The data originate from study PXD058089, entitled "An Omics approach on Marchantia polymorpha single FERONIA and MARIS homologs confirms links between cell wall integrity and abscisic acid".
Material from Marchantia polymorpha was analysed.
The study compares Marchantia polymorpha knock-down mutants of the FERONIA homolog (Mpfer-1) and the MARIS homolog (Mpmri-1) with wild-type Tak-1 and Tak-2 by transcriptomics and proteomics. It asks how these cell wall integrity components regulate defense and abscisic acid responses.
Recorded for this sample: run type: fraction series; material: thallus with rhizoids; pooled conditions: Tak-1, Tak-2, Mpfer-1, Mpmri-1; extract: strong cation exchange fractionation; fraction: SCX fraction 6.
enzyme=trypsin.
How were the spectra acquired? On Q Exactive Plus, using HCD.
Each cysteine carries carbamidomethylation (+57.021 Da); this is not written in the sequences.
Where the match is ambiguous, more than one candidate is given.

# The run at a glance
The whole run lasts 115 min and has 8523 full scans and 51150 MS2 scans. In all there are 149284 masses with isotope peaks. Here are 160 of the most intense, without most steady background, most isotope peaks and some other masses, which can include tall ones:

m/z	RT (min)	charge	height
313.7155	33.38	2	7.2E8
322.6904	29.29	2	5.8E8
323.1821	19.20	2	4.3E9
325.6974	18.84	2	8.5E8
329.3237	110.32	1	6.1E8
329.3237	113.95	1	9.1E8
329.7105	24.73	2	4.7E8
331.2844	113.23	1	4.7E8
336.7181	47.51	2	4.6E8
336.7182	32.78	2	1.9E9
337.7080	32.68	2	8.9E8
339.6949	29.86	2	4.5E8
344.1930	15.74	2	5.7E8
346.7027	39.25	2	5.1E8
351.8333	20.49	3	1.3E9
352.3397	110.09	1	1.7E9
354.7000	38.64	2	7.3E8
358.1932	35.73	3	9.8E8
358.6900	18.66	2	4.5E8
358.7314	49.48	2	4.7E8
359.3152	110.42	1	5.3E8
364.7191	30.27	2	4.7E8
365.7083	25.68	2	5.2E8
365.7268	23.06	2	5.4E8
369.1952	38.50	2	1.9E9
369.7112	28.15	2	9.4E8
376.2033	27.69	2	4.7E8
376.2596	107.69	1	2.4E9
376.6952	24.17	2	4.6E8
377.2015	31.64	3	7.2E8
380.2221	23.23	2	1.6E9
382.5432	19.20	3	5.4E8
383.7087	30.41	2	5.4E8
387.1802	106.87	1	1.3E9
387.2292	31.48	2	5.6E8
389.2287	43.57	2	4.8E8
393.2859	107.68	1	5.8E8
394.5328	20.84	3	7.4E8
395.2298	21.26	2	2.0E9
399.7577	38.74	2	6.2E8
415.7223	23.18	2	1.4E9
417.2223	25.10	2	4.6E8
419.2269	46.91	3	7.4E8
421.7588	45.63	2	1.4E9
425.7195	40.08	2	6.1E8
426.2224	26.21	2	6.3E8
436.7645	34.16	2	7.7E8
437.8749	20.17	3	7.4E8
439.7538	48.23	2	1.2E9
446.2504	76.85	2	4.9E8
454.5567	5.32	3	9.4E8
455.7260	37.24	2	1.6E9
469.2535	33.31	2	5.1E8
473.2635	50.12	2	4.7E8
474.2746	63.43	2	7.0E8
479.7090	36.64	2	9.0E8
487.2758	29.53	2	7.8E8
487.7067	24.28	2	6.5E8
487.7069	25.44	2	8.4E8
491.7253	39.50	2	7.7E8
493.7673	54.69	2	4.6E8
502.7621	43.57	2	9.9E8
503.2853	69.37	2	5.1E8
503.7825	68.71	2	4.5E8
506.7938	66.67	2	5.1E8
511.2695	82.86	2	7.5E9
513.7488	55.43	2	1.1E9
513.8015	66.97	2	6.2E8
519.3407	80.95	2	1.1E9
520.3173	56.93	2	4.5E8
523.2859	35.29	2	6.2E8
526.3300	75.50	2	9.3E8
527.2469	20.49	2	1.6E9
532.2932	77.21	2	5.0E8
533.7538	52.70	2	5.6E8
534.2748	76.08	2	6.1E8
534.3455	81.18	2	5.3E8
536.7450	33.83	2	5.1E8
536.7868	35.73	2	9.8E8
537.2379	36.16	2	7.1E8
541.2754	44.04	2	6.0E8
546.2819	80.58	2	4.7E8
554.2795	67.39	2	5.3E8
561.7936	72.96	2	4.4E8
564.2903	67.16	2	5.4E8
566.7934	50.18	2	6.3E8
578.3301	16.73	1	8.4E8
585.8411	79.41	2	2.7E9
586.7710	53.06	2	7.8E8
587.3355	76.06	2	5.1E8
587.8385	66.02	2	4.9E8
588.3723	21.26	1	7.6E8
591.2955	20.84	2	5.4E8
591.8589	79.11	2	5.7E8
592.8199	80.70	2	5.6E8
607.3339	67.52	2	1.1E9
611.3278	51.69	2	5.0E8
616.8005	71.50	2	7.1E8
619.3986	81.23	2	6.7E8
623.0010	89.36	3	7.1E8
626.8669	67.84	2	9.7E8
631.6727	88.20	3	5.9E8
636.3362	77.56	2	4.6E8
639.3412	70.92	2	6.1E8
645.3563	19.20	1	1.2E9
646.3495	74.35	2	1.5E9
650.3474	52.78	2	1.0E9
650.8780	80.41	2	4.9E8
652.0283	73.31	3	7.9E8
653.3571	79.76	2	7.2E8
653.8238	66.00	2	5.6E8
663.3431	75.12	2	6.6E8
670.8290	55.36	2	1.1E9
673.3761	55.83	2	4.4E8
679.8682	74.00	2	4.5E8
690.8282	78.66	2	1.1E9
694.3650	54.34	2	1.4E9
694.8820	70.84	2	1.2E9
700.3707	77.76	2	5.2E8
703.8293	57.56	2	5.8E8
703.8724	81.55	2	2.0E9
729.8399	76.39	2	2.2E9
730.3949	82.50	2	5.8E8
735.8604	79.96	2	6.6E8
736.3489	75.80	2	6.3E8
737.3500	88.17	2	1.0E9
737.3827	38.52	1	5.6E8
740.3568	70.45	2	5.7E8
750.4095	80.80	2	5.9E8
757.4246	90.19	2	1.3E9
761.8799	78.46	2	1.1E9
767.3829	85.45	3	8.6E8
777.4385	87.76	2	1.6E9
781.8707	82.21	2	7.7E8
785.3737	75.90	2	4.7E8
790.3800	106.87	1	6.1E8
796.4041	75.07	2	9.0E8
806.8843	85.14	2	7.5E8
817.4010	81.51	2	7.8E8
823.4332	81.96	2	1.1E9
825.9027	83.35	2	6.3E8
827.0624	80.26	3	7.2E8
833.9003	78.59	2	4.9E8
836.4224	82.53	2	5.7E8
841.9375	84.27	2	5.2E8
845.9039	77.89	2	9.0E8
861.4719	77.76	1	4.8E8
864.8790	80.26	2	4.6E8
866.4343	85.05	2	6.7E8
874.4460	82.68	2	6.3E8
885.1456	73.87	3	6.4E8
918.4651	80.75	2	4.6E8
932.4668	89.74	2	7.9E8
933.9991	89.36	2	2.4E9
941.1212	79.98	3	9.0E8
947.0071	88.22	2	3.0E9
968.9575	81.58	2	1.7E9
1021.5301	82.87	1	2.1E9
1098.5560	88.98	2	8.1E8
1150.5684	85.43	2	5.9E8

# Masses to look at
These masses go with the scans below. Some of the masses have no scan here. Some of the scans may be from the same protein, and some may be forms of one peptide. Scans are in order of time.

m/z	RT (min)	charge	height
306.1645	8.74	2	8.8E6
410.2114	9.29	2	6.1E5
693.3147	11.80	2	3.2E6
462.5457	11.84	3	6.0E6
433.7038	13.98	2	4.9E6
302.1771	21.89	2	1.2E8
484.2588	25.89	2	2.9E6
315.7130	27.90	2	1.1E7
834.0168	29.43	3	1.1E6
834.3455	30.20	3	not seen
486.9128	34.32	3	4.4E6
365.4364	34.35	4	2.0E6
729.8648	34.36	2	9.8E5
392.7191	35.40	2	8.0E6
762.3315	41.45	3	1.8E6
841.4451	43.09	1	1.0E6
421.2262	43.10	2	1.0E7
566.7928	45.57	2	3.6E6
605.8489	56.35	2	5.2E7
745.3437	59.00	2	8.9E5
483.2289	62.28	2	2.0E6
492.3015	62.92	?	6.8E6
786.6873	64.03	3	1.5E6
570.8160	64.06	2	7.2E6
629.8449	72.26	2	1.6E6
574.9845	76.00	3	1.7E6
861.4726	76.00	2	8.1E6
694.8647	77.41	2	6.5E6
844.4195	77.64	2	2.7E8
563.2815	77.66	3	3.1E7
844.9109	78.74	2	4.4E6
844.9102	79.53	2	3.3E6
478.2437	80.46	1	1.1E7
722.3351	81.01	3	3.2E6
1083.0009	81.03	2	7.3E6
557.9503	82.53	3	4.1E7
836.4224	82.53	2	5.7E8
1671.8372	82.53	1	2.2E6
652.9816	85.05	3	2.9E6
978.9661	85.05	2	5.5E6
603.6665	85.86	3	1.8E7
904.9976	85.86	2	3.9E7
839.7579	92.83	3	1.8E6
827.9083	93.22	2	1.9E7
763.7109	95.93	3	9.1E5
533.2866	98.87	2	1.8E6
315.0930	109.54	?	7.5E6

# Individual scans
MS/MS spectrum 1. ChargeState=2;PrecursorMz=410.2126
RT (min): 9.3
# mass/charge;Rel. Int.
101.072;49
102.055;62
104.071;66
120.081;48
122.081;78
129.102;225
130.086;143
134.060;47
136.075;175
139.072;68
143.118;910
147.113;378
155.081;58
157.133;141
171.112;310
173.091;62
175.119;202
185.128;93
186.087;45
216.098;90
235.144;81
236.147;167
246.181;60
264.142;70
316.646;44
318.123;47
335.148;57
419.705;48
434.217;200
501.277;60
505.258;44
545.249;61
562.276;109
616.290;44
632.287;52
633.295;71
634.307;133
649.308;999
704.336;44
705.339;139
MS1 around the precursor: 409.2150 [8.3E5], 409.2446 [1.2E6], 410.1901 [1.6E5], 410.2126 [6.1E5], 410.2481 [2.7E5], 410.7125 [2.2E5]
Interpreted peaks:
101.072	Q immonium
143.118	a2
171.112	b2
175.119	y1
216.098	SQ internal
316.646	y5-17(2+)
318.123	y2-17
335.148	y2
434.217	y3
545.249	y4-17
562.276	y4
632.287	y5-17
649.308	y5
Best match: AVSQVCR - 0.99
From: F-box domain-containing protein (AXG93_638s1020, A0A176W505)

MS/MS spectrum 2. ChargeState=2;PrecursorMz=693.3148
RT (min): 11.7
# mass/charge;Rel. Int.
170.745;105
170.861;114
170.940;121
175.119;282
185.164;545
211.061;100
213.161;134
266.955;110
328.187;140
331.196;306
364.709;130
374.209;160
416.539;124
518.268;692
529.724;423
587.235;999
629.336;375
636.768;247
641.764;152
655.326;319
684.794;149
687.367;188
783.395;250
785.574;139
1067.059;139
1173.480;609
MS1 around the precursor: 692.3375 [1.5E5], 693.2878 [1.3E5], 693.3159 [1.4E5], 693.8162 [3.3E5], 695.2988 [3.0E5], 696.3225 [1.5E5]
Interpreted peaks:
175.119	y1
185.164	a2
213.161	b2
328.187	b3
374.209	y3
518.268	y5
529.724	y9(2+)
587.235	y10(2+)
636.768	y11(2+)
655.326	y6
684.794	prec-17(2+)
783.395	y7
1173.480	y10
Best match: LVDCDQHGSQAR - 0.99
From: Protein transport protein SEC23 (Mp_7g12190, A0AAF6BYP1)

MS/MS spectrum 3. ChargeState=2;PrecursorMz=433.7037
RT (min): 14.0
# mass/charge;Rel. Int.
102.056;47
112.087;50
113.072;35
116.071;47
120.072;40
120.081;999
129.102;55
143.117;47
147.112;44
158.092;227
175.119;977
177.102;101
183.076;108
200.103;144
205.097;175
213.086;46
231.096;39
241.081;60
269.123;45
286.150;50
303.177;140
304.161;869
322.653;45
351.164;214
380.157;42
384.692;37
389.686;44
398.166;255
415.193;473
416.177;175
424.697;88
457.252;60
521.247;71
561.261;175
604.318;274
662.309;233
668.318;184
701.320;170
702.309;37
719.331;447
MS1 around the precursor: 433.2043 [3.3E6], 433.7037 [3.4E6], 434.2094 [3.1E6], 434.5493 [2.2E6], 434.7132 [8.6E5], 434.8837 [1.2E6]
Interpreted peaks:
102.056	E immonium
112.087	R-17 immonium
120.081	F immonium
158.092	y1-17
175.119	y1
177.102	a2
205.097	b2
213.086	TE-18 internal
231.096	TE internal
286.150	y2-17
303.177	y2
322.653	y5-18(2+)
351.164	y6-18(2+)
415.193	y3-17
424.697	prec-18(2+)
561.261	y4
662.309	y5
701.320	y6-18
702.309	y6-17
719.331	y6
Best match: FGTEEQR - 0.99
From: Acyl-CoA dehydrogenase (AXG93_960s1360, A0A176VF98)

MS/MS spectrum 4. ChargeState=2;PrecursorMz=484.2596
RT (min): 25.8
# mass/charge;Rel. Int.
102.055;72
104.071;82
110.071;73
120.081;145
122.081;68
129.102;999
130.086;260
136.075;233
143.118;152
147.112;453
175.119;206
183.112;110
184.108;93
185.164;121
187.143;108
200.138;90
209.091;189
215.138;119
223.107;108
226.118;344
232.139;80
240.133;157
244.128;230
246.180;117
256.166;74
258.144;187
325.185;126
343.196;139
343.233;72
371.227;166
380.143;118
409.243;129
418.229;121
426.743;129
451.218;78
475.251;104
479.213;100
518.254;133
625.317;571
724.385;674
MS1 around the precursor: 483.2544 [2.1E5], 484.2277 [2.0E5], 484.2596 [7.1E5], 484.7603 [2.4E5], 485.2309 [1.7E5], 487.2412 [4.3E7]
Interpreted peaks:
102.055	E immonium
129.102	y1-18
130.086	y1-17
136.075	Y immonium
147.112	y1
226.118	b2-18
244.128	b2
246.180	y2
325.185	b3-18
343.196	b3
380.143	SEY internal
409.243	y3
418.229	y7-17(2+)
426.743	y7(2+)
475.251	prec-18(2+)
479.213	VSEY internal
625.317	y5
724.385	y6
Best match: DKVSEYVK - 0.99
From: tRNA (guanine-N(7)-)-methyltransferase (AXG93_2253s1190, A0A176VS63)

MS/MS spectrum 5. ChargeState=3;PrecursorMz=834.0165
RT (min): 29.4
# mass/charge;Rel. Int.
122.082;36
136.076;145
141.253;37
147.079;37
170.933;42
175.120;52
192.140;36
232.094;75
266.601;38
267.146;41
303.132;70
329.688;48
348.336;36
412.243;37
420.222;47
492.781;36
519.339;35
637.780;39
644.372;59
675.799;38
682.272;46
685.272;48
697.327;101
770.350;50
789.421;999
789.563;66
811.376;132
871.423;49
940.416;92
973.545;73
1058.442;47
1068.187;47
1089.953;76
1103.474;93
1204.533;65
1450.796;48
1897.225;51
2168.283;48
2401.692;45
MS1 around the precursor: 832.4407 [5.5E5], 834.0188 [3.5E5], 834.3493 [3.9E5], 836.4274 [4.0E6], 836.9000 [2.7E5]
Interpreted peaks:
136.076	Y immonium
147.079	a2
175.120	y1
232.094	b3
303.132	b4
420.222	y4
697.327	y7
811.376	y8
940.416	y9
1103.474	y10
1204.533	y11
Best match: SSGAPSNHGNDNSATYENGGYSSAR - 0.90
From: DUF7725 domain-containing protein (MARPO_0021s0043, A0A2R6XDM8)

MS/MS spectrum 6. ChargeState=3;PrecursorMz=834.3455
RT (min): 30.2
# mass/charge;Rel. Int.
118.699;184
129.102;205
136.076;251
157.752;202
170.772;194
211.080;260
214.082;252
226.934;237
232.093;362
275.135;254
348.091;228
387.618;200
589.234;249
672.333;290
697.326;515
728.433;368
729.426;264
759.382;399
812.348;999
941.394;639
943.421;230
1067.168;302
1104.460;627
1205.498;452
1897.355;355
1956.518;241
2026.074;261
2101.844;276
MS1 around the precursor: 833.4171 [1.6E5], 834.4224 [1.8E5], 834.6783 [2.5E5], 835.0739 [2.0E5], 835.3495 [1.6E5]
Relative to scan 5, this peptide measures about 0.99 Da heavier. Recurring here: that scan's b3 and y7. Shifted by that mass: that scan's y8 to 812.348, y9 to 941.394, y10 to 1104.460, y11 to 1205.498.
Interpreted peaks:
136.076	Y immonium
214.082	b3-18
232.093	b3
697.326	y7
812.348	y8
941.394	y9
1104.460	y10
1205.498	y11
2101.844	y20
Best match: SSGAPSNHGNDNSATYEN(deam)GGYSSAR - 0.90
From: DUF7725 domain-containing protein (MARPO_0021s0043, A0A2R6XDM8)

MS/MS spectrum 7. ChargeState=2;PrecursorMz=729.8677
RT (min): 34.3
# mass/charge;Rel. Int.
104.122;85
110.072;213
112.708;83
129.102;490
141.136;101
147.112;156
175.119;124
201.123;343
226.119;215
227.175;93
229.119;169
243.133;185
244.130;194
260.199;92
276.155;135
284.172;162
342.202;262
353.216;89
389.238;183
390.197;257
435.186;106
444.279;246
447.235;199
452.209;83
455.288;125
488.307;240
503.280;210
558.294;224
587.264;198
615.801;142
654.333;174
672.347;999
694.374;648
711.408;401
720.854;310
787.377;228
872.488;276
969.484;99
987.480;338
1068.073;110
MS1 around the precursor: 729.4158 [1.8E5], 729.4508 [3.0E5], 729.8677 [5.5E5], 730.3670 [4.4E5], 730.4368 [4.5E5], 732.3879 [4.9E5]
Interpreted peaks:
110.072	H immonium
129.102	y1-18
147.112	y1
201.123	a2
226.119	PQ internal
229.119	b2
244.130	DK internal
284.172	y2
447.235	y3
558.294	y9(2+)
587.264	b5
615.801	y10(2+)
672.347	y5
720.854	prec-18(2+)
787.377	b7
969.484	y8-18
987.480	y8
Best match: DLDKDTVPQYHK - 0.99
From: Protein transport protein SEC23 (Mp_7g12190, A0AAF6BYP1)

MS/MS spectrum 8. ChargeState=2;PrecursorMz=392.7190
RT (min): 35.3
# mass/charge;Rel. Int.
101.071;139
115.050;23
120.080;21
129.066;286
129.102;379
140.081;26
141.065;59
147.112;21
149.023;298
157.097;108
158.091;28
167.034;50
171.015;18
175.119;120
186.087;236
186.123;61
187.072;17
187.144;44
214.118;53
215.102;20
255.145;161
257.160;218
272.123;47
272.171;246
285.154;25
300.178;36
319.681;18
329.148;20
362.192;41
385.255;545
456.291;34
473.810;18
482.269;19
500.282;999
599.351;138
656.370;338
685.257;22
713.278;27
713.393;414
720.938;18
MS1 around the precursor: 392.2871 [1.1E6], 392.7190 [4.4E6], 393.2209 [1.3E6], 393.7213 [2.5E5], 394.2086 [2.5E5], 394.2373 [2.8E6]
Interpreted peaks:
101.071	a2
115.050	GG internal
129.066	b2
129.102	GV-28 internal
157.097	GV internal
158.091	a3
175.119	y1
186.087	b3
214.118	GGV internal
215.102	VD internal
255.145	y2-17
257.160	a4
272.123	GVD internal
272.171	y2
285.154	b4
300.178	y5(2+)
319.681	y6-18(2+)
385.255	y3
482.269	y4-18
500.282	y4
599.351	y5
656.370	y6
713.393	y7
Best match: AGGVDLPR - 0.99
From: F-box domain-containing protein (AXG93_638s1020, A0A176W505)

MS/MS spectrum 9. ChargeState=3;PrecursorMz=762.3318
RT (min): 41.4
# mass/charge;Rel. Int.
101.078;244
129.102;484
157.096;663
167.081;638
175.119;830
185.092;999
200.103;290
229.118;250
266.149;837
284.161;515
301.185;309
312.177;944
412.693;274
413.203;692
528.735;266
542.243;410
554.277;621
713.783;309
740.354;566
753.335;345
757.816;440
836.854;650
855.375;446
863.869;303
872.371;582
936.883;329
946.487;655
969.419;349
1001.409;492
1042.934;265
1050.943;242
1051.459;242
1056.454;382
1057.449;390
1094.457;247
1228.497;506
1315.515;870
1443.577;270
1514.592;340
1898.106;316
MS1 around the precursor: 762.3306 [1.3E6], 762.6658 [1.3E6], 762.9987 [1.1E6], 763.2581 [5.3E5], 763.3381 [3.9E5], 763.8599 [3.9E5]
Interpreted peaks:
157.096	a2
167.081	b2-18
175.119	y1
185.092	b2
200.103	AQ internal
229.118	VE internal
266.149	b3-18
284.161	b3
312.177	y2
413.203	b4
528.735	y8(2+)
542.243	b5
554.277	y4
713.783	y12-17(2+)
740.354	y5
753.335	b8-18
757.816	y13(2+)
836.854	y15(2+)
855.375	y6
863.869	y16-17(2+)
872.371	y16(2+)
936.883	y17(2+)
969.419	y7
1001.409	y18(2+)
1050.943	y19(2+)
1056.454	y8
1057.449	y8 13C
1094.457	y20(2+)
1228.497	y10
1315.515	y11
1443.577	y12
Best match: PSVEEAGTAQSGDSNDWNQHR - 0.99
From: Acyl-CoA dehydrogenase (AXG93_960s1360, A0A176VF98)

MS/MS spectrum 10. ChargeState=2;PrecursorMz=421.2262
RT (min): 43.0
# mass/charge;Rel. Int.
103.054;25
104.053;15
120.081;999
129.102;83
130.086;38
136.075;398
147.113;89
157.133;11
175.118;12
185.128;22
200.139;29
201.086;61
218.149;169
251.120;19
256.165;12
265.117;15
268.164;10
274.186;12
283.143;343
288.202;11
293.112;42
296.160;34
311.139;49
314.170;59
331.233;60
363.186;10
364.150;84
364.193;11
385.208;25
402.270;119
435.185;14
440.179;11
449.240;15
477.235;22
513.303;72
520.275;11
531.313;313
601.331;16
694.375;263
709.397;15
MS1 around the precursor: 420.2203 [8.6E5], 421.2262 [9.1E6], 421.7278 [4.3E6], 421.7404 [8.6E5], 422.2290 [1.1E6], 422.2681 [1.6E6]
Interpreted peaks:
120.081	F immonium
129.102	y1-18
130.086	y1-17
136.075	Y immonium
147.113	y1
157.133	AL-28 internal
185.128	AL internal
200.139	y2-18
201.086	EA internal
218.149	y2
256.165	ALA internal
265.117	YE-28 internal
283.143	a2
293.112	YE internal
296.160	EAL-18 internal
311.139	b2
314.170	EAL internal
331.233	y3
364.150	YEA internal
385.208	EALA internal
402.270	y4
440.179	b3
477.235	YEAL internal
513.303	y5-18
531.313	y5
694.375	y6
Best match: FYEALAK - 0.99
From: Protein transport protein SEC23 (Mp_7g12190, A0AAF6BYP1)

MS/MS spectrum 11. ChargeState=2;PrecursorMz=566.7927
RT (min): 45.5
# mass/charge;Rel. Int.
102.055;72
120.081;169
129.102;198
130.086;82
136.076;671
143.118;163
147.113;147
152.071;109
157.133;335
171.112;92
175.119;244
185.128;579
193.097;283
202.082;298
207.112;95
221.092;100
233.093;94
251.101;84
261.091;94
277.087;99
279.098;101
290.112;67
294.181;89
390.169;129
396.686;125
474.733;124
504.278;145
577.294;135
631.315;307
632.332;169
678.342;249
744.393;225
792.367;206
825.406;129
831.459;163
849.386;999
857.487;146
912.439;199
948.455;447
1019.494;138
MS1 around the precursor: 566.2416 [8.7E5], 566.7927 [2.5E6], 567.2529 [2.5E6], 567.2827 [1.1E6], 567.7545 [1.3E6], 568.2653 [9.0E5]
Interpreted peaks:
102.055	E immonium
143.118	AV-28 internal
157.133	a2
171.112	AV internal
175.119	y1
185.128	b2
396.686	y6(2+)
474.733	y8(2+)
504.278	y4
632.332	y5
792.367	y6
849.386	y7
948.455	y8
1019.494	y9
Best match: LAVGCQSLER - 0.99
From: F-box domain-containing protein (AXG93_638s1020, A0A176W505)
Probably co-isolated: GYSFTTTAER, 2+, precursor 566.77. Ions: b2 221.092, y5 577.294, y6 678.342, y7 825.406, y8 912.439

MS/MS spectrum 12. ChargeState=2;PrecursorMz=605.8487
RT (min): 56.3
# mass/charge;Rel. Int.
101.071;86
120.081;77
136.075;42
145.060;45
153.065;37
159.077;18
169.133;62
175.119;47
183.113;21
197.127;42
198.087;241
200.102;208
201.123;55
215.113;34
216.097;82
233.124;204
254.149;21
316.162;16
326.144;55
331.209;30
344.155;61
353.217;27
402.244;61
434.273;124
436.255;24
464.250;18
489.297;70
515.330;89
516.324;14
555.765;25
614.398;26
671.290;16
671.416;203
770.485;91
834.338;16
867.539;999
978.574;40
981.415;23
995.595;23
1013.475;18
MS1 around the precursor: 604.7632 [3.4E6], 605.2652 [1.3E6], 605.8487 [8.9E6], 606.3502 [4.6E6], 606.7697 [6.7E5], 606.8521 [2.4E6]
Interpreted peaks:
101.071	Q immonium
145.060	b2
159.077	SA internal
169.133	PV-28 internal
175.119	y1
197.127	PV internal
198.087	b3-18
200.102	AQ internal
216.097	b3
254.149	PVG internal
316.162	a4
326.144	b4-18
331.209	y3
344.155	b4
353.217	PVGV internal
402.244	y4
434.273	y9(2+)
515.330	y5
614.398	y6
671.416	y7
770.485	y8
867.539	y9
978.574	y10-17
995.595	y10
Best match: GSAQPVGVIAGVR - 0.99
From: Protein transport protein SEC23 (Mp_7g12190, A0AAF6BYP1)

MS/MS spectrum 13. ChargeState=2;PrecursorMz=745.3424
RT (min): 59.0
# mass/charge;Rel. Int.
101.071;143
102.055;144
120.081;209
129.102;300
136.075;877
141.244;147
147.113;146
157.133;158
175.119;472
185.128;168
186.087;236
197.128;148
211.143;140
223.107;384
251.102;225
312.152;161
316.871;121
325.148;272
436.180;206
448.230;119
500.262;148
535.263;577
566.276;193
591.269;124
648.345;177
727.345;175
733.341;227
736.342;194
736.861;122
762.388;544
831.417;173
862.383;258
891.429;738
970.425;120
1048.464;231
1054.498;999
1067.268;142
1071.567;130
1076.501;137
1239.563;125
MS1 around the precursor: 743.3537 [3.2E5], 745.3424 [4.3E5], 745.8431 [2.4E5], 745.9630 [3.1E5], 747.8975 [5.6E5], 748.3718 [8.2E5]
Interpreted peaks:
101.071	Q immonium
102.055	E immonium
136.075	Y immonium
175.119	y1
186.087	GQ internal
223.107	a2
251.102	b2
436.180	b4
448.230	y3
535.263	y4
648.345	y5
762.388	y6
891.429	y7
1054.498	y8
1239.563	y10
Best match: YSGQYENISCLR - 0.99
From: tRNA (guanine-N(7)-)-methyltransferase (AXG93_2253s1190, A0A176VS63)

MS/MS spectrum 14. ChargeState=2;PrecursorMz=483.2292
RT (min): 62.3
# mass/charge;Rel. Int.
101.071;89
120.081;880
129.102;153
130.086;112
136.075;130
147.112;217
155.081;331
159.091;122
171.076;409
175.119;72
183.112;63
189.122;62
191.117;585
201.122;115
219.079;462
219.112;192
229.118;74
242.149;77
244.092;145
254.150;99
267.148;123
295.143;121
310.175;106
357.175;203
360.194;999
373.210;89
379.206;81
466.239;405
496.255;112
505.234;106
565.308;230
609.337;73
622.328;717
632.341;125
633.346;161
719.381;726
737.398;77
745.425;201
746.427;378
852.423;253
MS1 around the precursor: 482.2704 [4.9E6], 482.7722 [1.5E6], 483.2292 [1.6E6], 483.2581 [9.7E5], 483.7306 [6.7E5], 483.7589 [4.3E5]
Interpreted peaks:
120.081	F immonium
155.081	PG internal
175.119	y1
219.079	a2
254.150	PGV internal
360.194	y7(2+)
379.206	y3
466.239	y4
565.308	y5
622.328	y6
719.381	y7
Best match: DMPGVSFGR - 0.99
From: Acyl-CoA dehydrogenase (AXG93_960s1360, A0A176VF98)

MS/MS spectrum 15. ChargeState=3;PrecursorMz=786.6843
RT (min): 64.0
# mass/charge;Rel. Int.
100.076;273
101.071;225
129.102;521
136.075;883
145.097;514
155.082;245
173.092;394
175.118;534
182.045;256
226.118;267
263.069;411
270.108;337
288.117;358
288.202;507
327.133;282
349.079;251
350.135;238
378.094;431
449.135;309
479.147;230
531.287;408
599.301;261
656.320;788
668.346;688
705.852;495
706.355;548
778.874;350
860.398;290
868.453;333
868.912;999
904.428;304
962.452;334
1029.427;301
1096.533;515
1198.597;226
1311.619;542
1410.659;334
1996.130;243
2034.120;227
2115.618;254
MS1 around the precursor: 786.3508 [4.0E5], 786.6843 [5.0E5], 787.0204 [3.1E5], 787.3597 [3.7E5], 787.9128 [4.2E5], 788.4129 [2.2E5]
Interpreted peaks:
136.075	Y immonium
145.097	a2
155.082	b2-18
173.092	b2
175.118	y1
263.069	DM(ox) internal
270.108	b3-18
288.117	b3
288.202	y2
327.133	YY internal
350.135	DAY internal
378.094	DM(ox)D internal
531.287	y4
599.301	y10(2+)
656.320	y11(2+)
668.346	y5
705.852	y12(2+)
706.355	y12(2+) 13C
778.874	y13-17(2+)
860.398	y14-17(2+)
868.453	y7
868.912	y14(2+)
904.428	y15(2+)
1096.533	y9
1311.619	y11
Best match: ATDM(ox)DAYYVNTNNSLHNELR selected as M+1 - 0.99
From: DUF7725 domain-containing protein (MARPO_0021s0043, A0A2R6XDM8)

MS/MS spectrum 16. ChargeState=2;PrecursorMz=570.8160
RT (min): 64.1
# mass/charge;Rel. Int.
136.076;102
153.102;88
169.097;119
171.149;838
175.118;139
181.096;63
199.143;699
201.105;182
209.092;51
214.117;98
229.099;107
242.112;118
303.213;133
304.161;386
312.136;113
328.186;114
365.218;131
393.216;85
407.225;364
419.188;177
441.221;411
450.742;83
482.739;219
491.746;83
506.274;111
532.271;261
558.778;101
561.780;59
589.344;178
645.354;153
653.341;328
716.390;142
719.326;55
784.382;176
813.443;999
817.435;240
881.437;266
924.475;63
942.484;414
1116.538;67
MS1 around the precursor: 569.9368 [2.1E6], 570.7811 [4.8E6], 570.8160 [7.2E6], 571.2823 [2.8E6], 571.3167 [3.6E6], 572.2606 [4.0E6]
Interpreted peaks:
169.097	PA internal
171.149	a2
175.118	y1
199.143	b2
304.161	y2
328.186	b3
407.225	y7(2+)
419.188	y3
532.271	y4
645.354	y5
716.390	y6
813.443	y7
924.475	y8-18
942.484	y8
Best match: VVEPALLDER - 0.99
From: DUF7725 domain-containing protein (MARPO_0021s0043, A0A2R6XDM8)

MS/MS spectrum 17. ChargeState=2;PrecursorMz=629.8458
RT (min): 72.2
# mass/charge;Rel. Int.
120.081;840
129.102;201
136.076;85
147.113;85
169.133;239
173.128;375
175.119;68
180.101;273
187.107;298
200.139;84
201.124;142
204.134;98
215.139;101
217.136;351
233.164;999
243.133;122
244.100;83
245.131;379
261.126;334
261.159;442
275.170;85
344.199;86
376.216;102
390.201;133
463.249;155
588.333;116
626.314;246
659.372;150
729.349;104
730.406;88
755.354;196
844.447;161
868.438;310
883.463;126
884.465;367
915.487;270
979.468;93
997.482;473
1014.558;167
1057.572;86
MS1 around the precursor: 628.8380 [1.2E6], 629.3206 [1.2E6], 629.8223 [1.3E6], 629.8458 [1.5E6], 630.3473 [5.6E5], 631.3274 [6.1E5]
Interpreted peaks:
129.102	y1-18
147.113	y1
200.139	y2-18
201.124	y2-17
217.136	a2
245.131	b2
344.199	b3
588.333	y6
659.372	y7
730.406	y8
844.447	y9
915.487	y10
1014.558	y11
Best match: LMVANAAAALDAK - 0.99
From: Acyl-CoA dehydrogenase (AXG93_960s1360, A0A176VF98)
Probably co-isolated: FLELEYSTAGK, 2+, precursor 629.32. Ions: y2 204.134, b2 261.159, y3 275.170, y4 376.216, b3 390.201, y5 463.249, y6 626.314, y7 755.354, y8 868.438, y9 997.482

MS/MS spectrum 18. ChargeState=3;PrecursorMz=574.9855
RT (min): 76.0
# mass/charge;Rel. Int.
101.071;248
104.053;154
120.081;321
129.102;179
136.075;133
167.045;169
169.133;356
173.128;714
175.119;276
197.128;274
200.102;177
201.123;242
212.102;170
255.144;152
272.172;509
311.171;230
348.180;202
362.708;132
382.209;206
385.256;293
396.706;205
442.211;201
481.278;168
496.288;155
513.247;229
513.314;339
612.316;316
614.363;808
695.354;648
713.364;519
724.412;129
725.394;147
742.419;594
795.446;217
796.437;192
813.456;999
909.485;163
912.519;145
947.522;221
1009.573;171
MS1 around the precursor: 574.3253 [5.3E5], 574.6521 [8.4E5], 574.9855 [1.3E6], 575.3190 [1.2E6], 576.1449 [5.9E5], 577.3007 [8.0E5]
Interpreted peaks:
101.071	Q immonium
104.053	M immonium
169.133	PV-28 internal
173.128	VT-28 internal
175.119	y1
197.128	PV internal
200.102	AQ internal
201.123	VT internal
212.102	PN internal
255.144	y2-17
272.172	y2
311.171	PNV internal
362.708	y6-18(2+)
382.209	PNVA internal
385.256	y3
442.211	b4
481.278	PNVAV internal
496.288	y4-17
513.247	b5
513.314	y4
612.316	b6
614.363	y5
695.354	b7-18
713.364	b7
724.412	y6-18
725.394	y6-17
742.419	y6
795.446	y7-18
796.437	y7-17
813.456	y7
909.485	b9
912.519	y8
1009.573	y9
Best match: MPNVAVTPVAQTQLPR selected as M+1 - 0.99
From: DUF7725 domain-containing protein (MARPO_0021s0043, A0A2R6XDM8)

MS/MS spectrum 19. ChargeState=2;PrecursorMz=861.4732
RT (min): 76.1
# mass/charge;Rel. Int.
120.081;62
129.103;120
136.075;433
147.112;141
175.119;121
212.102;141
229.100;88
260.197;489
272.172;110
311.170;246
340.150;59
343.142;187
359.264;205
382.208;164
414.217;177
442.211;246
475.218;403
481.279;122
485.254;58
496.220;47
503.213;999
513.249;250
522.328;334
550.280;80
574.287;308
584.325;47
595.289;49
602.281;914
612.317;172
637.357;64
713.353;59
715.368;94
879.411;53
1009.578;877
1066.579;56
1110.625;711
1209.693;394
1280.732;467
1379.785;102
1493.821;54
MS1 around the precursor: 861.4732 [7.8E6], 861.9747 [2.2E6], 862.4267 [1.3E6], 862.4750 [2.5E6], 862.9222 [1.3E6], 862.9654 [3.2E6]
Interpreted peaks:
175.119	y1
212.102	PN internal
229.100	b2
272.172	y2
311.170	PNV internal
343.142	b3
382.208	PNVA internal
414.217	a4
442.211	b4
481.279	PNVAV internal
485.254	a5
496.220	b5-17
513.249	b5
584.325	a6
595.289	b6-17
612.317	b6
1009.578	y9
1110.625	y10
1209.693	y11
1280.732	y12
Best match: MPNVAVTPVAQTQLPR - 0.99
From: DUF7725 domain-containing protein (MARPO_0021s0043, A0A2R6XDM8)

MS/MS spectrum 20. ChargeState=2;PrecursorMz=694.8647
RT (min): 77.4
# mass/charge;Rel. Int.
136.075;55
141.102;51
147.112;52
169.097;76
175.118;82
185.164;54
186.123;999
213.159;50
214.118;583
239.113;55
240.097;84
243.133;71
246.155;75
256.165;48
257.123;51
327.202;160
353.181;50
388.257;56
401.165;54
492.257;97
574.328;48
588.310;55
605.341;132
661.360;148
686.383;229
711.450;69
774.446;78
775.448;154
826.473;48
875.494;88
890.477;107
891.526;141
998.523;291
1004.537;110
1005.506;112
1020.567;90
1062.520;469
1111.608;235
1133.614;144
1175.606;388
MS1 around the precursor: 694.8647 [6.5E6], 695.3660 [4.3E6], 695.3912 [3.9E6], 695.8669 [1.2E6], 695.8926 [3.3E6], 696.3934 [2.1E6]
Interpreted peaks:
175.118	y1
185.164	VL-28 internal
186.123	a2
213.159	VL internal
214.118	b2
246.155	y2
327.202	b3
401.165	LGDD internal
492.257	y4
588.310	y11(2+)
605.341	y5
711.450	y7-64
775.448	y7
826.473	y8-64
890.477	y8
998.523	y10-64
1005.506	y9
1062.520	y10
1111.608	y11-64
1175.606	y11
Best match: NVLGDDGLIM(ox)VAR - 0.99
From: F-box domain-containing protein (AXG93_638s1020, A0A176W505)

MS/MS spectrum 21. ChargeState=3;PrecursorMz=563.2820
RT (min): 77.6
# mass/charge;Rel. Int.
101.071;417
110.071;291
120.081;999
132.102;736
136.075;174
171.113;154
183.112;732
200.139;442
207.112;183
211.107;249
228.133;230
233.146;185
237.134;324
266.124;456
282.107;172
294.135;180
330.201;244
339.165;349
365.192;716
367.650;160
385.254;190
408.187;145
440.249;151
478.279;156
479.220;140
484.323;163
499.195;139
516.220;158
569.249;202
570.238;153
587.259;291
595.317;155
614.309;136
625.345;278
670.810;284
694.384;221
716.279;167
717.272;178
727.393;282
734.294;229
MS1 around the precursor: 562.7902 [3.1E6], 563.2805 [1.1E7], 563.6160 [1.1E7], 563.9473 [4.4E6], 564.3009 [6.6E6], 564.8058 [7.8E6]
Interpreted peaks:
101.071	a1
110.071	H immonium
120.081	F immonium
132.102	y1
200.139	a2
211.107	b2-17
228.133	b2
233.146	y2
237.134	VH internal
266.124	HQ internal
330.201	y3
339.165	b3-17
365.192	VHQ internal
440.249	y4-18
478.279	IVHQ internal
499.195	b4-17
516.220	b4
569.249	b5-18
570.238	b5-17
587.259	b5
595.317	y5
670.810	b11-18(2+)
694.384	y6
716.279	b6-18
717.272	b6-17
734.294	b6
Best match: QVQCAM(ox)FIVHQPTL - 0.99
From: Ribulose bisphosphate carboxylase small subunit, chloroplastic (RBCS, A0A176W791)

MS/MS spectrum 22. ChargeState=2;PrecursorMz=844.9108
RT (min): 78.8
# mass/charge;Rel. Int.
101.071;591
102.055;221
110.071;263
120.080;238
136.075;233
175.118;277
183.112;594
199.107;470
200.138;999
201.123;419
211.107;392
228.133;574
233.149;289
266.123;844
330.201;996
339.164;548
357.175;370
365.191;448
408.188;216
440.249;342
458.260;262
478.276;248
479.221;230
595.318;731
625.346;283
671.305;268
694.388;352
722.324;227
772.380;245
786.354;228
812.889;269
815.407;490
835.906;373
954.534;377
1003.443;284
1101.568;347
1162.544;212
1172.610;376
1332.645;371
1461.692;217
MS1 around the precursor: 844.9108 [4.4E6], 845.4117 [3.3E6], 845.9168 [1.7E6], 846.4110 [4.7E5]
Compared with scan 21, this peptide measures about 0.98 Da heavier. Shared peaks include scan 21's y2, y3, y5 and y6.
Interpreted peaks:
101.071	Q immonium
102.055	a1
110.071	H immonium
120.080	F immonium
199.107	PT internal
200.138	VQ-28 internal
201.123	a2
211.107	b2-18
228.133	VQ internal
233.149	y2
266.123	HQ internal
330.201	y3
339.164	b3-18
357.175	b3
365.191	VHQ internal
440.249	y4-18
458.260	y4
478.276	IVHQ internal
595.318	y5
671.305	b11-18(2+)
694.388	y6
835.906	prec-18(2+)
954.534	y8
1101.568	y9
1172.610	y10
1332.645	y11
Best match: Q(deam)VQCAM(ox)FIVHQPTL - 0.80; else QVQ(deam)CAM(ox)FIVHQPTL - 0.20
These differ only in where the modification sits.
From: Ribulose bisphosphate carboxylase small subunit, chloroplastic (RBCS, A0A176W791)

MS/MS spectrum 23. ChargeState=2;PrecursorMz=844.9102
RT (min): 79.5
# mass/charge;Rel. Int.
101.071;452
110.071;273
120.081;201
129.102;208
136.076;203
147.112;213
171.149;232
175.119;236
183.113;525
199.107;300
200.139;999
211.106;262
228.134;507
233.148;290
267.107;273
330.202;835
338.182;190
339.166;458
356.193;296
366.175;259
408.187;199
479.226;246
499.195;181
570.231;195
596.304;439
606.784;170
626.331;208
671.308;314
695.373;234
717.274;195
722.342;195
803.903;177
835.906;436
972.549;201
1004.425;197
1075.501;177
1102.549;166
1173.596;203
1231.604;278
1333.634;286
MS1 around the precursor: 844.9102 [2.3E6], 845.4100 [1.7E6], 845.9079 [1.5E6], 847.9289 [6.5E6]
Relative to scan 21, this peptide measures about 0.98 Da heavier. Shared peaks include that scan's b2, y2 and y3. Shifted by that mass: scan 21's y5 to 596.304, y6 to 695.373.
Interpreted peaks:
101.071	a1
110.071	H immonium
120.081	F immonium
199.107	PT internal
200.139	a2
211.106	b2-17
228.134	b2
233.148	y2
267.107	HQ(deam) internal
330.202	y3
338.182	b3-18
339.166	b3-17
356.193	b3
366.175	VHQ(deam) internal
499.195	b4-17
570.231	b5-17
596.304	y5
606.784	b10-18(2+)
671.308	b11-18(2+)
695.373	y6
717.274	b6-17
722.342	y12-18(2+)
835.906	prec-18(2+)
1075.501	b9-18
1102.549	y9
1173.596	y10
1333.634	y11
Best match: QVQCAM(ox)FIVHQ(deam)PTL - 0.95
From: Ribulose bisphosphate carboxylase small subunit, chloroplastic (RBCS, A0A176W791)

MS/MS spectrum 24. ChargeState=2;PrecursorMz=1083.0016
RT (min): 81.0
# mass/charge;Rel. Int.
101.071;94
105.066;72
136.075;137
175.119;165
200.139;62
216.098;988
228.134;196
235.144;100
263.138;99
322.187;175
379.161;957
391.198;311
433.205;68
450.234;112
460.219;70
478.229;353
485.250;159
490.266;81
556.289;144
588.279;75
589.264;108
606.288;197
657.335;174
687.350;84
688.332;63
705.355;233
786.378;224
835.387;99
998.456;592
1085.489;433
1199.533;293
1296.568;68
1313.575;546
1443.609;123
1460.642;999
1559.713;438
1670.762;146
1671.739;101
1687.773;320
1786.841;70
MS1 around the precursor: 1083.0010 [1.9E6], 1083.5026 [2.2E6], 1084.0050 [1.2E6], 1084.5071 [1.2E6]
Interpreted peaks:
101.071	Q immonium
136.075	Y immonium
175.119	y1
200.139	VQ-28 internal
216.098	b2
228.134	VQ internal
235.144	YV-28 internal
263.138	YV internal
322.187	y2
379.161	b3
391.198	QYV internal
450.234	a4
460.219	b4-18
478.229	b4
485.250	y3
490.266	YVQV internal
556.289	y4
588.279	b5-18
589.264	b5-17
606.288	b5
657.335	y5
687.350	b6-18
688.332	b6-17
705.355	b6
786.378	y6
998.456	y8
1085.489	y9
1199.533	y10
1313.575	y11
1443.609	y12-17
1460.642	y12
1559.713	y13
1687.773	y14
1786.841	y15
Best match: SQYVQVFNNSPDETAYFR - 0.99
From: Protein transport protein SEC23 (Mp_7g12190, A0AAF6BYP1)

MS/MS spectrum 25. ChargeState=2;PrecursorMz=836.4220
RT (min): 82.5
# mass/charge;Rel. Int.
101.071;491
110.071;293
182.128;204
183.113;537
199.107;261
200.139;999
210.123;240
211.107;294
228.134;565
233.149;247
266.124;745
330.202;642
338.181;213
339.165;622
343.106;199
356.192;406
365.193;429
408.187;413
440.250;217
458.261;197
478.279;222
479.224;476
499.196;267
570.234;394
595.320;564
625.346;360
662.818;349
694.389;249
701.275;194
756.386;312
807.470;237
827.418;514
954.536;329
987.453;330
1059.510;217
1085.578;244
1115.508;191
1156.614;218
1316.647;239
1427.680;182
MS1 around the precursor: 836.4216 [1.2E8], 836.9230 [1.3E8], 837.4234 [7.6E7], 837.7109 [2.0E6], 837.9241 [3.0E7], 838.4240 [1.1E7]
Against scan 21, this peptide measures about 15.99 Da lighter. Shared peaks include that scan's b2, y2, y3, y5 and y6.
Interpreted peaks:
101.071	a1
110.071	H immonium
199.107	PT internal
200.139	a2
210.123	b2-18
211.107	b2-17
228.134	b2
233.149	y2
266.124	HQ internal
330.202	y3
338.181	b3-18
339.165	b3-17
356.192	b3
365.193	VHQ internal
440.250	y4-18
458.261	y4
478.279	IVHQ internal
499.196	b4-17
570.234	b5-17
595.320	y5
662.818	b11-18(2+)
694.389	y6
701.275	b6-17
807.470	y7
827.418	prec-18(2+)
954.536	y8
1059.510	b9-18
1085.578	y9
1156.614	y10
1316.647	y11
1427.680	y12-17
Best match: QVQCAMFIVHQPTL - 0.99
From: Ribulose bisphosphate carboxylase small subunit, chloroplastic (RBCS, A0A176W791)

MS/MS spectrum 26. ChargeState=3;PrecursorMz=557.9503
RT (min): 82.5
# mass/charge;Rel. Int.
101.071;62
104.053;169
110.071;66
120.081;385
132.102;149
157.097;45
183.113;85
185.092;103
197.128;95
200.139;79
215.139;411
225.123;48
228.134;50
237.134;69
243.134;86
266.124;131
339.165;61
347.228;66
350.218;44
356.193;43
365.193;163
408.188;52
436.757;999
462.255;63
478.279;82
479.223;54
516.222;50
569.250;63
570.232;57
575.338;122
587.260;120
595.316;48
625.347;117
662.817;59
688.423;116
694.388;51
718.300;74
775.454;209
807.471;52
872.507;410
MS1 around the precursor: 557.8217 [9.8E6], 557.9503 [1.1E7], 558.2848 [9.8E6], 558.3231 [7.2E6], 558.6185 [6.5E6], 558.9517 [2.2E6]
The same neutral mass as scan 25, at another charge and at about the same time. The peaks in common include that scan's b2, b3, y5, y6 and y7.
Interpreted peaks:
101.071	a1
104.053	M immonium
110.071	H immonium
120.081	F immonium
132.102	y1
200.139	a2
215.139	y2-18
228.134	b2
339.165	b3-17
350.218	IVH internal
356.193	b3
365.193	VHQ internal
478.279	IVHQ internal
516.222	b4
569.250	b5-18
570.232	b5-17
587.260	b5
595.316	y5
662.817	b11-18(2+)
694.388	y6
718.300	b6
807.471	y7
Best match: QVQCAMFIVHQPTL - 0.99
From: Ribulose bisphosphate carboxylase small subunit, chloroplastic (RBCS, A0A176W791)
Probably co-isolated: ELPSIIDSLK, 2+, precursor 557.82. Ions: b2 243.134, y3 347.228, y4 462.255, y5 575.338, y6 688.423, y7 775.454, y8 872.507

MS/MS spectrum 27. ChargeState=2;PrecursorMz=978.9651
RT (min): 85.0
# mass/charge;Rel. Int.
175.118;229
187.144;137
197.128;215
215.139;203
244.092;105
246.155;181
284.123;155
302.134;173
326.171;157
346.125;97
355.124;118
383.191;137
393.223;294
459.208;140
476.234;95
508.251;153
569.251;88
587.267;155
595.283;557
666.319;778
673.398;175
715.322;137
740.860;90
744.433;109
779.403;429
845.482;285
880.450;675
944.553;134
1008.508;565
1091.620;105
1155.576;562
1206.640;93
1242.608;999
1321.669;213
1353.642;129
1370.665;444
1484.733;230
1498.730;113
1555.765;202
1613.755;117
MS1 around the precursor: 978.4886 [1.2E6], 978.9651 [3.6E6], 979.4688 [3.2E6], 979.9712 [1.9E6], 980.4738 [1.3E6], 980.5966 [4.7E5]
Interpreted peaks:
175.118	y1
187.144	a2
197.128	b2-18
215.139	b2
244.092	DQ internal
246.155	y2
326.171	b3-18
346.125	TED internal
393.223	y3
459.208	b4
508.251	y4
569.251	b5-18
587.267	b5
595.283	y5
666.319	y6
715.322	b6
740.860	y13-18(2+)
779.403	y7
880.450	y8
1008.508	y9
1155.576	y10
1242.608	y11
1353.642	y12-17
1370.665	y12
1498.730	y13
1613.755	y14
Best match: LTEDQQSFQTLASDFAR - 0.99
From: Acyl-CoA dehydrogenase (AXG93_960s1360, A0A176VF98)

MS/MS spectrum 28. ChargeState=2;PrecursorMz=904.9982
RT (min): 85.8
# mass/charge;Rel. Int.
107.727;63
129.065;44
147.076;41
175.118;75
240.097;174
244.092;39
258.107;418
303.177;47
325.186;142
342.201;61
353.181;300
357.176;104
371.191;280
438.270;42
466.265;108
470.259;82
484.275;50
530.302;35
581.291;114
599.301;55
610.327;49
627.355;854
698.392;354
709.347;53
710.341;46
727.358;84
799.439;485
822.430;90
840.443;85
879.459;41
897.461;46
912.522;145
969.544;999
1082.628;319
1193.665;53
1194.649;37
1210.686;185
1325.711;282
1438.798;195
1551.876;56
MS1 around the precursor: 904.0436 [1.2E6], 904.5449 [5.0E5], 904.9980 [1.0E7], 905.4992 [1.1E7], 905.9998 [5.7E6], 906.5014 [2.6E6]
Interpreted peaks:
175.118	y1
240.097	b2-18
244.092	DQ internal
258.107	b2
303.177	y2
325.186	PGGL internal
342.201	ILD internal
353.181	b3-18
357.176	LDQ internal
371.191	b3
466.265	b4-18
470.259	QILD internal
484.275	b4
530.302	y5
581.291	b5-18
599.301	b5
610.327	y6-17
627.355	y6
698.392	y7
709.347	b6-18
727.358	b6
799.439	y8
822.430	b7-18
840.443	b7
879.459	b8-18
897.461	b8
912.522	y9
969.544	y10
1082.628	y11
1193.665	y12-17
1210.686	y12
1325.711	y13
1438.798	y14
1551.876	y15
Best match: EQILDQLGLTAPGGLQR - 0.99
From: Protein transport protein SEC23 (Mp_7g12190, A0AAF6BYP1)

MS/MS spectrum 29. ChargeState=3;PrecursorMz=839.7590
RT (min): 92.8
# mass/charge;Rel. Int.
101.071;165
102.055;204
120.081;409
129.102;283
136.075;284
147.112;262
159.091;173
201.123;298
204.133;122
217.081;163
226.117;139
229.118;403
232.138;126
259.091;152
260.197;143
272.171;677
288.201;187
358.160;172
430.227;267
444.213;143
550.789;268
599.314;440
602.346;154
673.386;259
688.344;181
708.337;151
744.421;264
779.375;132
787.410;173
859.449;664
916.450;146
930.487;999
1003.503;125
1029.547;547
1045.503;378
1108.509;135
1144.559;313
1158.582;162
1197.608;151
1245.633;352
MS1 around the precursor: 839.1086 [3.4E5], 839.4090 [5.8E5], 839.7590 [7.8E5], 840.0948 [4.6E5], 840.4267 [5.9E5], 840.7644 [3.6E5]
Interpreted peaks:
101.071	Q immonium
102.055	E immonium
129.102	y1-18
147.112	y1
201.123	EV-28 internal
217.081	SE internal
229.118	EV internal
259.091	EE internal
260.197	y2
358.160	EVE internal
430.227	y8(2+)
602.346	y5
673.386	y6
688.344	b6
744.421	y7
787.410	b7
859.449	y8
916.450	b8
930.487	y9
1029.547	y10
1045.503	b9
1144.559	b10
1158.582	y11
1245.633	y12
Best match: TKTEVEVEEVQSEVADAANDLLK - 0.99
From: Cyanobacterial aminoacyl-tRNA synthetase CAAD domain-containing protein (AXG93_2752s2230, A0A176VWF0)

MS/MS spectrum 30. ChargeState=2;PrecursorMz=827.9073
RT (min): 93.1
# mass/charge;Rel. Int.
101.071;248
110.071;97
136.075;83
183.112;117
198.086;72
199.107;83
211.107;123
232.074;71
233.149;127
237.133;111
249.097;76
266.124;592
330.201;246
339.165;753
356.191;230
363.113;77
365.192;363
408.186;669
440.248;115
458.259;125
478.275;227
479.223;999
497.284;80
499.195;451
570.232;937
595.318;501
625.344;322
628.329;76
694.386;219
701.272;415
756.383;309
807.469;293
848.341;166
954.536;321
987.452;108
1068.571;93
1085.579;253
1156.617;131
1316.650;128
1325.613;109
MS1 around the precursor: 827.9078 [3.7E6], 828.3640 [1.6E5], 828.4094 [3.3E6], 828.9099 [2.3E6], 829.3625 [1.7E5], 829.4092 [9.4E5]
Compared with scan 26, the neutral mass is about 17.03 Da lighter. Recurring here: scan 26's y5, y6 and y7. Moved by the same mass: scan 26's b2 to 211.107, b3 to 339.165, b4 to 499.195, b5 to 570.232, b6 to 701.272.
Interpreted peaks:
101.071	Q immonium
110.071	H immonium
183.112	a2
199.107	PT internal
211.107	b2
232.074	CA internal
233.149	y2
237.133	VH internal
266.124	HQ internal
330.201	y3
339.165	b3
363.113	CAM internal
365.192	VHQ internal
440.248	y4-18
458.259	y4
478.275	IVHQ internal
497.284	FIVH internal
499.195	b4
570.232	b5
595.318	y5
694.386	y6
701.272	b6
807.469	y7
848.341	b7
954.536	y8
1085.579	y9
1156.617	y10
1316.650	y11
1325.613	b11
Best match: (pyro)-QVQCAMFIVHQPTL - 0.99
From: Ribulose bisphosphate carboxylase small subunit, chloroplastic (RBCS, A0A176W791)

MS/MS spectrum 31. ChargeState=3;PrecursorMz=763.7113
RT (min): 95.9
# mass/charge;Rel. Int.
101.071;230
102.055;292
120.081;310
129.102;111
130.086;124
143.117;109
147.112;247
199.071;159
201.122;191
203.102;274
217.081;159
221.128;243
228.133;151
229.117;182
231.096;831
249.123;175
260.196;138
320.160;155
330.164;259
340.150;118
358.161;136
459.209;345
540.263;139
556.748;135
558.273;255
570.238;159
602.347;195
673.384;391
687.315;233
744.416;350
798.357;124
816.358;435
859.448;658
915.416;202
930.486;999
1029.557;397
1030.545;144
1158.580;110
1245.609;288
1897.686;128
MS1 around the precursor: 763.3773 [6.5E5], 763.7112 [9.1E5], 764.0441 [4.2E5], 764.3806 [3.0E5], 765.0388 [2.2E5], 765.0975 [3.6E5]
Interpreted peaks:
101.071	Q immonium
102.055	E immonium
129.102	y1-18
130.086	y1-17
147.112	y1
199.071	SE-18 internal
201.122	EV-28 internal
203.102	a2
217.081	SE internal
228.133	VQ internal
229.117	EV internal
231.096	b2
260.196	y2
330.164	b3
340.150	EVE-18 internal
358.161	EVE internal
459.209	b4
540.263	b5-18
558.273	b5
602.347	y5
673.384	y6
687.315	b6
744.416	y7
816.358	b7
859.448	y8
930.486	y9
1029.557	y10
Best match: TEVEVEEVQSEVADAANDLLK selected as M+1 - 0.99
From: Cyanobacterial aminoacyl-tRNA synthetase CAAD domain-containing protein (AXG93_2752s2230, A0A176VWF0)

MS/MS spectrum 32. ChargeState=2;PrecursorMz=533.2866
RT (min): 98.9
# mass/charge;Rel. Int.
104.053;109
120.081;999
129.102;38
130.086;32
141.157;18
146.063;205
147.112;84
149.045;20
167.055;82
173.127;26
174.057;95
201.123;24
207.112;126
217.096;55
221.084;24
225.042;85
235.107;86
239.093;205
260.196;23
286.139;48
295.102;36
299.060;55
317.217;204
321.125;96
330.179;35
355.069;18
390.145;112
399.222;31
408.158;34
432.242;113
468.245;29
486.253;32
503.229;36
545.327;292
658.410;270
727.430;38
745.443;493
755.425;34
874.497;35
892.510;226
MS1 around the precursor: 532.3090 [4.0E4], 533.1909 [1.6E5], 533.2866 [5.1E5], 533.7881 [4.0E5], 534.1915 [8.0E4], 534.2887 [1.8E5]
Interpreted peaks:
104.053	M immonium
120.081	F immonium
129.102	y1-18
130.086	y1-17
146.063	a1
147.112	y1
173.127	LS-28 internal
174.057	b1
201.123	LS internal
260.196	y2
317.217	y3
874.497	y8-18
892.510	y8
Best match: (ac)-MDLSIFGLK - 0.55
From: Uncharacterized protein (Mp_6g04330, A0AAF6BNF4), if the peptide is right

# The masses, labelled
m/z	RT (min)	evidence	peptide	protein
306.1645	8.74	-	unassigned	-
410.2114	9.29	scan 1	AVSQVCR	F-box domain-containing protein (A0A176W505)
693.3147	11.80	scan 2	LVDCDQHGSQAR	Protein transport protein SEC23 (A0AAF6BYP1)
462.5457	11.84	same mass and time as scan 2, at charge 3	LVDCDQHGSQAR	Protein transport protein SEC23 (A0AAF6BYP1)
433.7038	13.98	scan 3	FGTEEQR	Acyl-CoA dehydrogenase (A0A176VF98)
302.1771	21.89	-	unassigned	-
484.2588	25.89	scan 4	DKVSEYVK	tRNA (guanine-N(7)-)-methyltransferase (A0A176VS63)
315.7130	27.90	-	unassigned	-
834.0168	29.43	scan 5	SSGAPSNHGNDNSATYENGGYSSAR	DUF7725 domain-containing protein (A0A2R6XDM8)
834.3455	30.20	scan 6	SSGAPSNHGNDNSATYEN(deam)GGYSSAR	DUF7725 domain-containing protein (A0A2R6XDM8)
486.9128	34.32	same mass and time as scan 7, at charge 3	DLDKDTVPQYHK	Protein transport protein SEC23 (A0AAF6BYP1)
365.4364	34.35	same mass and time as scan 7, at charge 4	DLDKDTVPQYHK	Protein transport protein SEC23 (A0AAF6BYP1)
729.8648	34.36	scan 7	DLDKDTVPQYHK	Protein transport protein SEC23 (A0AAF6BYP1)
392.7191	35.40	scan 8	AGGVDLPR	F-box domain-containing protein (A0A176W505)
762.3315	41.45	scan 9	PSVEEAGTAQSGDSNDWNQHR	Acyl-CoA dehydrogenase (A0A176VF98)
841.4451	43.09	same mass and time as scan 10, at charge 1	FYEALAK	Protein transport protein SEC23 (A0AAF6BYP1)
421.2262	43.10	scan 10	FYEALAK	Protein transport protein SEC23 (A0AAF6BYP1)
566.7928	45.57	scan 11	LAVGCQSLER	F-box domain-containing protein (A0A176W505)
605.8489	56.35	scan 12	GSAQPVGVIAGVR	Protein transport protein SEC23 (A0AAF6BYP1)
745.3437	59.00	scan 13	YSGQYENISCLR	tRNA (guanine-N(7)-)-methyltransferase (A0A176VS63)
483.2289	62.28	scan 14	DMPGVSFGR	Acyl-CoA dehydrogenase (A0A176VF98)
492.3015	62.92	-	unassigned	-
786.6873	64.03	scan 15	ATDM(ox)DAYYVNTNNSLHNELR selected as M+1	DUF7725 domain-containing protein (A0A2R6XDM8)
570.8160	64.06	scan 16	VVEPALLDER	DUF7725 domain-containing protein (A0A2R6XDM8)
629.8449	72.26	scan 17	LMVANAAAALDAK	Acyl-CoA dehydrogenase (A0A176VF98)
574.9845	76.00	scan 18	MPNVAVTPVAQTQLPR selected as M+1	DUF7725 domain-containing protein (A0A2R6XDM8)
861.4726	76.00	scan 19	MPNVAVTPVAQTQLPR	DUF7725 domain-containing protein (A0A2R6XDM8)
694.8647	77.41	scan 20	NVLGDDGLIM(ox)VAR	F-box domain-containing protein (A0A176W505)
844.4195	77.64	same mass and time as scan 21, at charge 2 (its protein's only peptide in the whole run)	QVQCAM(ox)FIVHQPTL	RBCS (rests on one peptide)
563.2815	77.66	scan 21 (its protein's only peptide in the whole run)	QVQCAM(ox)FIVHQPTL	RBCS (rests on one peptide)
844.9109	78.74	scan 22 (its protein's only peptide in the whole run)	Q(deam)VQCAM(ox)FIVHQPTL (site uncertain)	RBCS (rests on one peptide)
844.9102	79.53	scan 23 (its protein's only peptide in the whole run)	QVQCAM(ox)FIVHQ(deam)PTL	RBCS (rests on one peptide)
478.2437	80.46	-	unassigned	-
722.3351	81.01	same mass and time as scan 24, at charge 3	SQYVQVFNNSPDETAYFR	Protein transport protein SEC23 (A0AAF6BYP1)
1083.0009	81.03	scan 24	SQYVQVFNNSPDETAYFR	Protein transport protein SEC23 (A0AAF6BYP1)
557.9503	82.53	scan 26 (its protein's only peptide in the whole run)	QVQCAMFIVHQPTL	RBCS (rests on one peptide)
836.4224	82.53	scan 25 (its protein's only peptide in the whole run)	QVQCAMFIVHQPTL	RBCS (rests on one peptide)
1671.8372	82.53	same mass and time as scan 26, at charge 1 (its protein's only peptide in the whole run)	QVQCAMFIVHQPTL	RBCS (rests on one peptide)
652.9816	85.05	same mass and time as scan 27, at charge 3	LTEDQQSFQTLASDFAR	Acyl-CoA dehydrogenase (A0A176VF98)
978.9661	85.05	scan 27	LTEDQQSFQTLASDFAR	Acyl-CoA dehydrogenase (A0A176VF98)
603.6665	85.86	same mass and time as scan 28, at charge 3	EQILDQLGLTAPGGLQR	Protein transport protein SEC23 (A0AAF6BYP1)
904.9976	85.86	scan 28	EQILDQLGLTAPGGLQR	Protein transport protein SEC23 (A0AAF6BYP1)
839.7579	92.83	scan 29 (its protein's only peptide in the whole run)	TKTEVEVEEVQSEVADAANDLLK	Cyanobacterial aminoacyl-tRNA synthetase CAAD domain-containing protein (A0A176VWF0) (rests on one peptide)
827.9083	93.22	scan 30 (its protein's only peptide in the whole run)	(pyro)-QVQCAMFIVHQPTL	RBCS (rests on one peptide)
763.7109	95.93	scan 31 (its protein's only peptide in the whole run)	TEVEVEEVQSEVADAANDLLK selected as M+1	Cyanobacterial aminoacyl-tRNA synthetase CAAD domain-containing protein (A0A176VWF0) (rests on one peptide)
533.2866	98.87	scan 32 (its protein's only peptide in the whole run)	(ac)-MDLSIFGLK (uncertain)	Uncharacterized protein (A0AAF6BNF4), if the peptide is right (rests on one peptide)
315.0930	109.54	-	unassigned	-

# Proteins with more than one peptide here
- Scans 1, 8, 11 and 20: 4 peptides of F-box domain-containing protein (AXG93_638s1020, A0A176W505). These scans cover residues 32-38, 324-331, 382-394 and 531-540 of its 636 residues.
- Scans 2, 7, 10, 12, 24 and 28: 6 peptides of Protein transport protein SEC23 (Mp_7g12190, A0AAF6BYP1). These scans cover residues 192-221, 318-329, 333-339, 592-609 and 710-721 of its 767 residues.
- Scans 3, 9, 14, 17 and 27: 5 peptides of Acyl-CoA dehydrogenase (AXG93_960s1360, A0A176VF98). These scans cover residues 39-76, 155-161, 244-252 and 352-364 of its 405 residues.
- Scans 4 and 13: 2 peptides of tRNA (guanine-N(7)-)-methyltransferase (AXG93_2253s1190, A0A176VS63). These scans cover residues 142-149 and 159-170 of its 295 residues.
- Scans 5, 6, 15, 16, 18 and 19: 4 peptides of DUF7725 domain-containing protein (MARPO_0021s0043, A0A2R6XDM8). These scans cover residues 334-353, 836-845, 945-960 and 1039-1063 of its 1109 residues.
- Scans 29 and 31: 2 peptides of Cyanobacterial aminoacyl-tRNA synthetase CAAD domain-containing protein (AXG93_2752s2230, A0A176VWF0). These scans cover residues 69-91 of its 176 residues.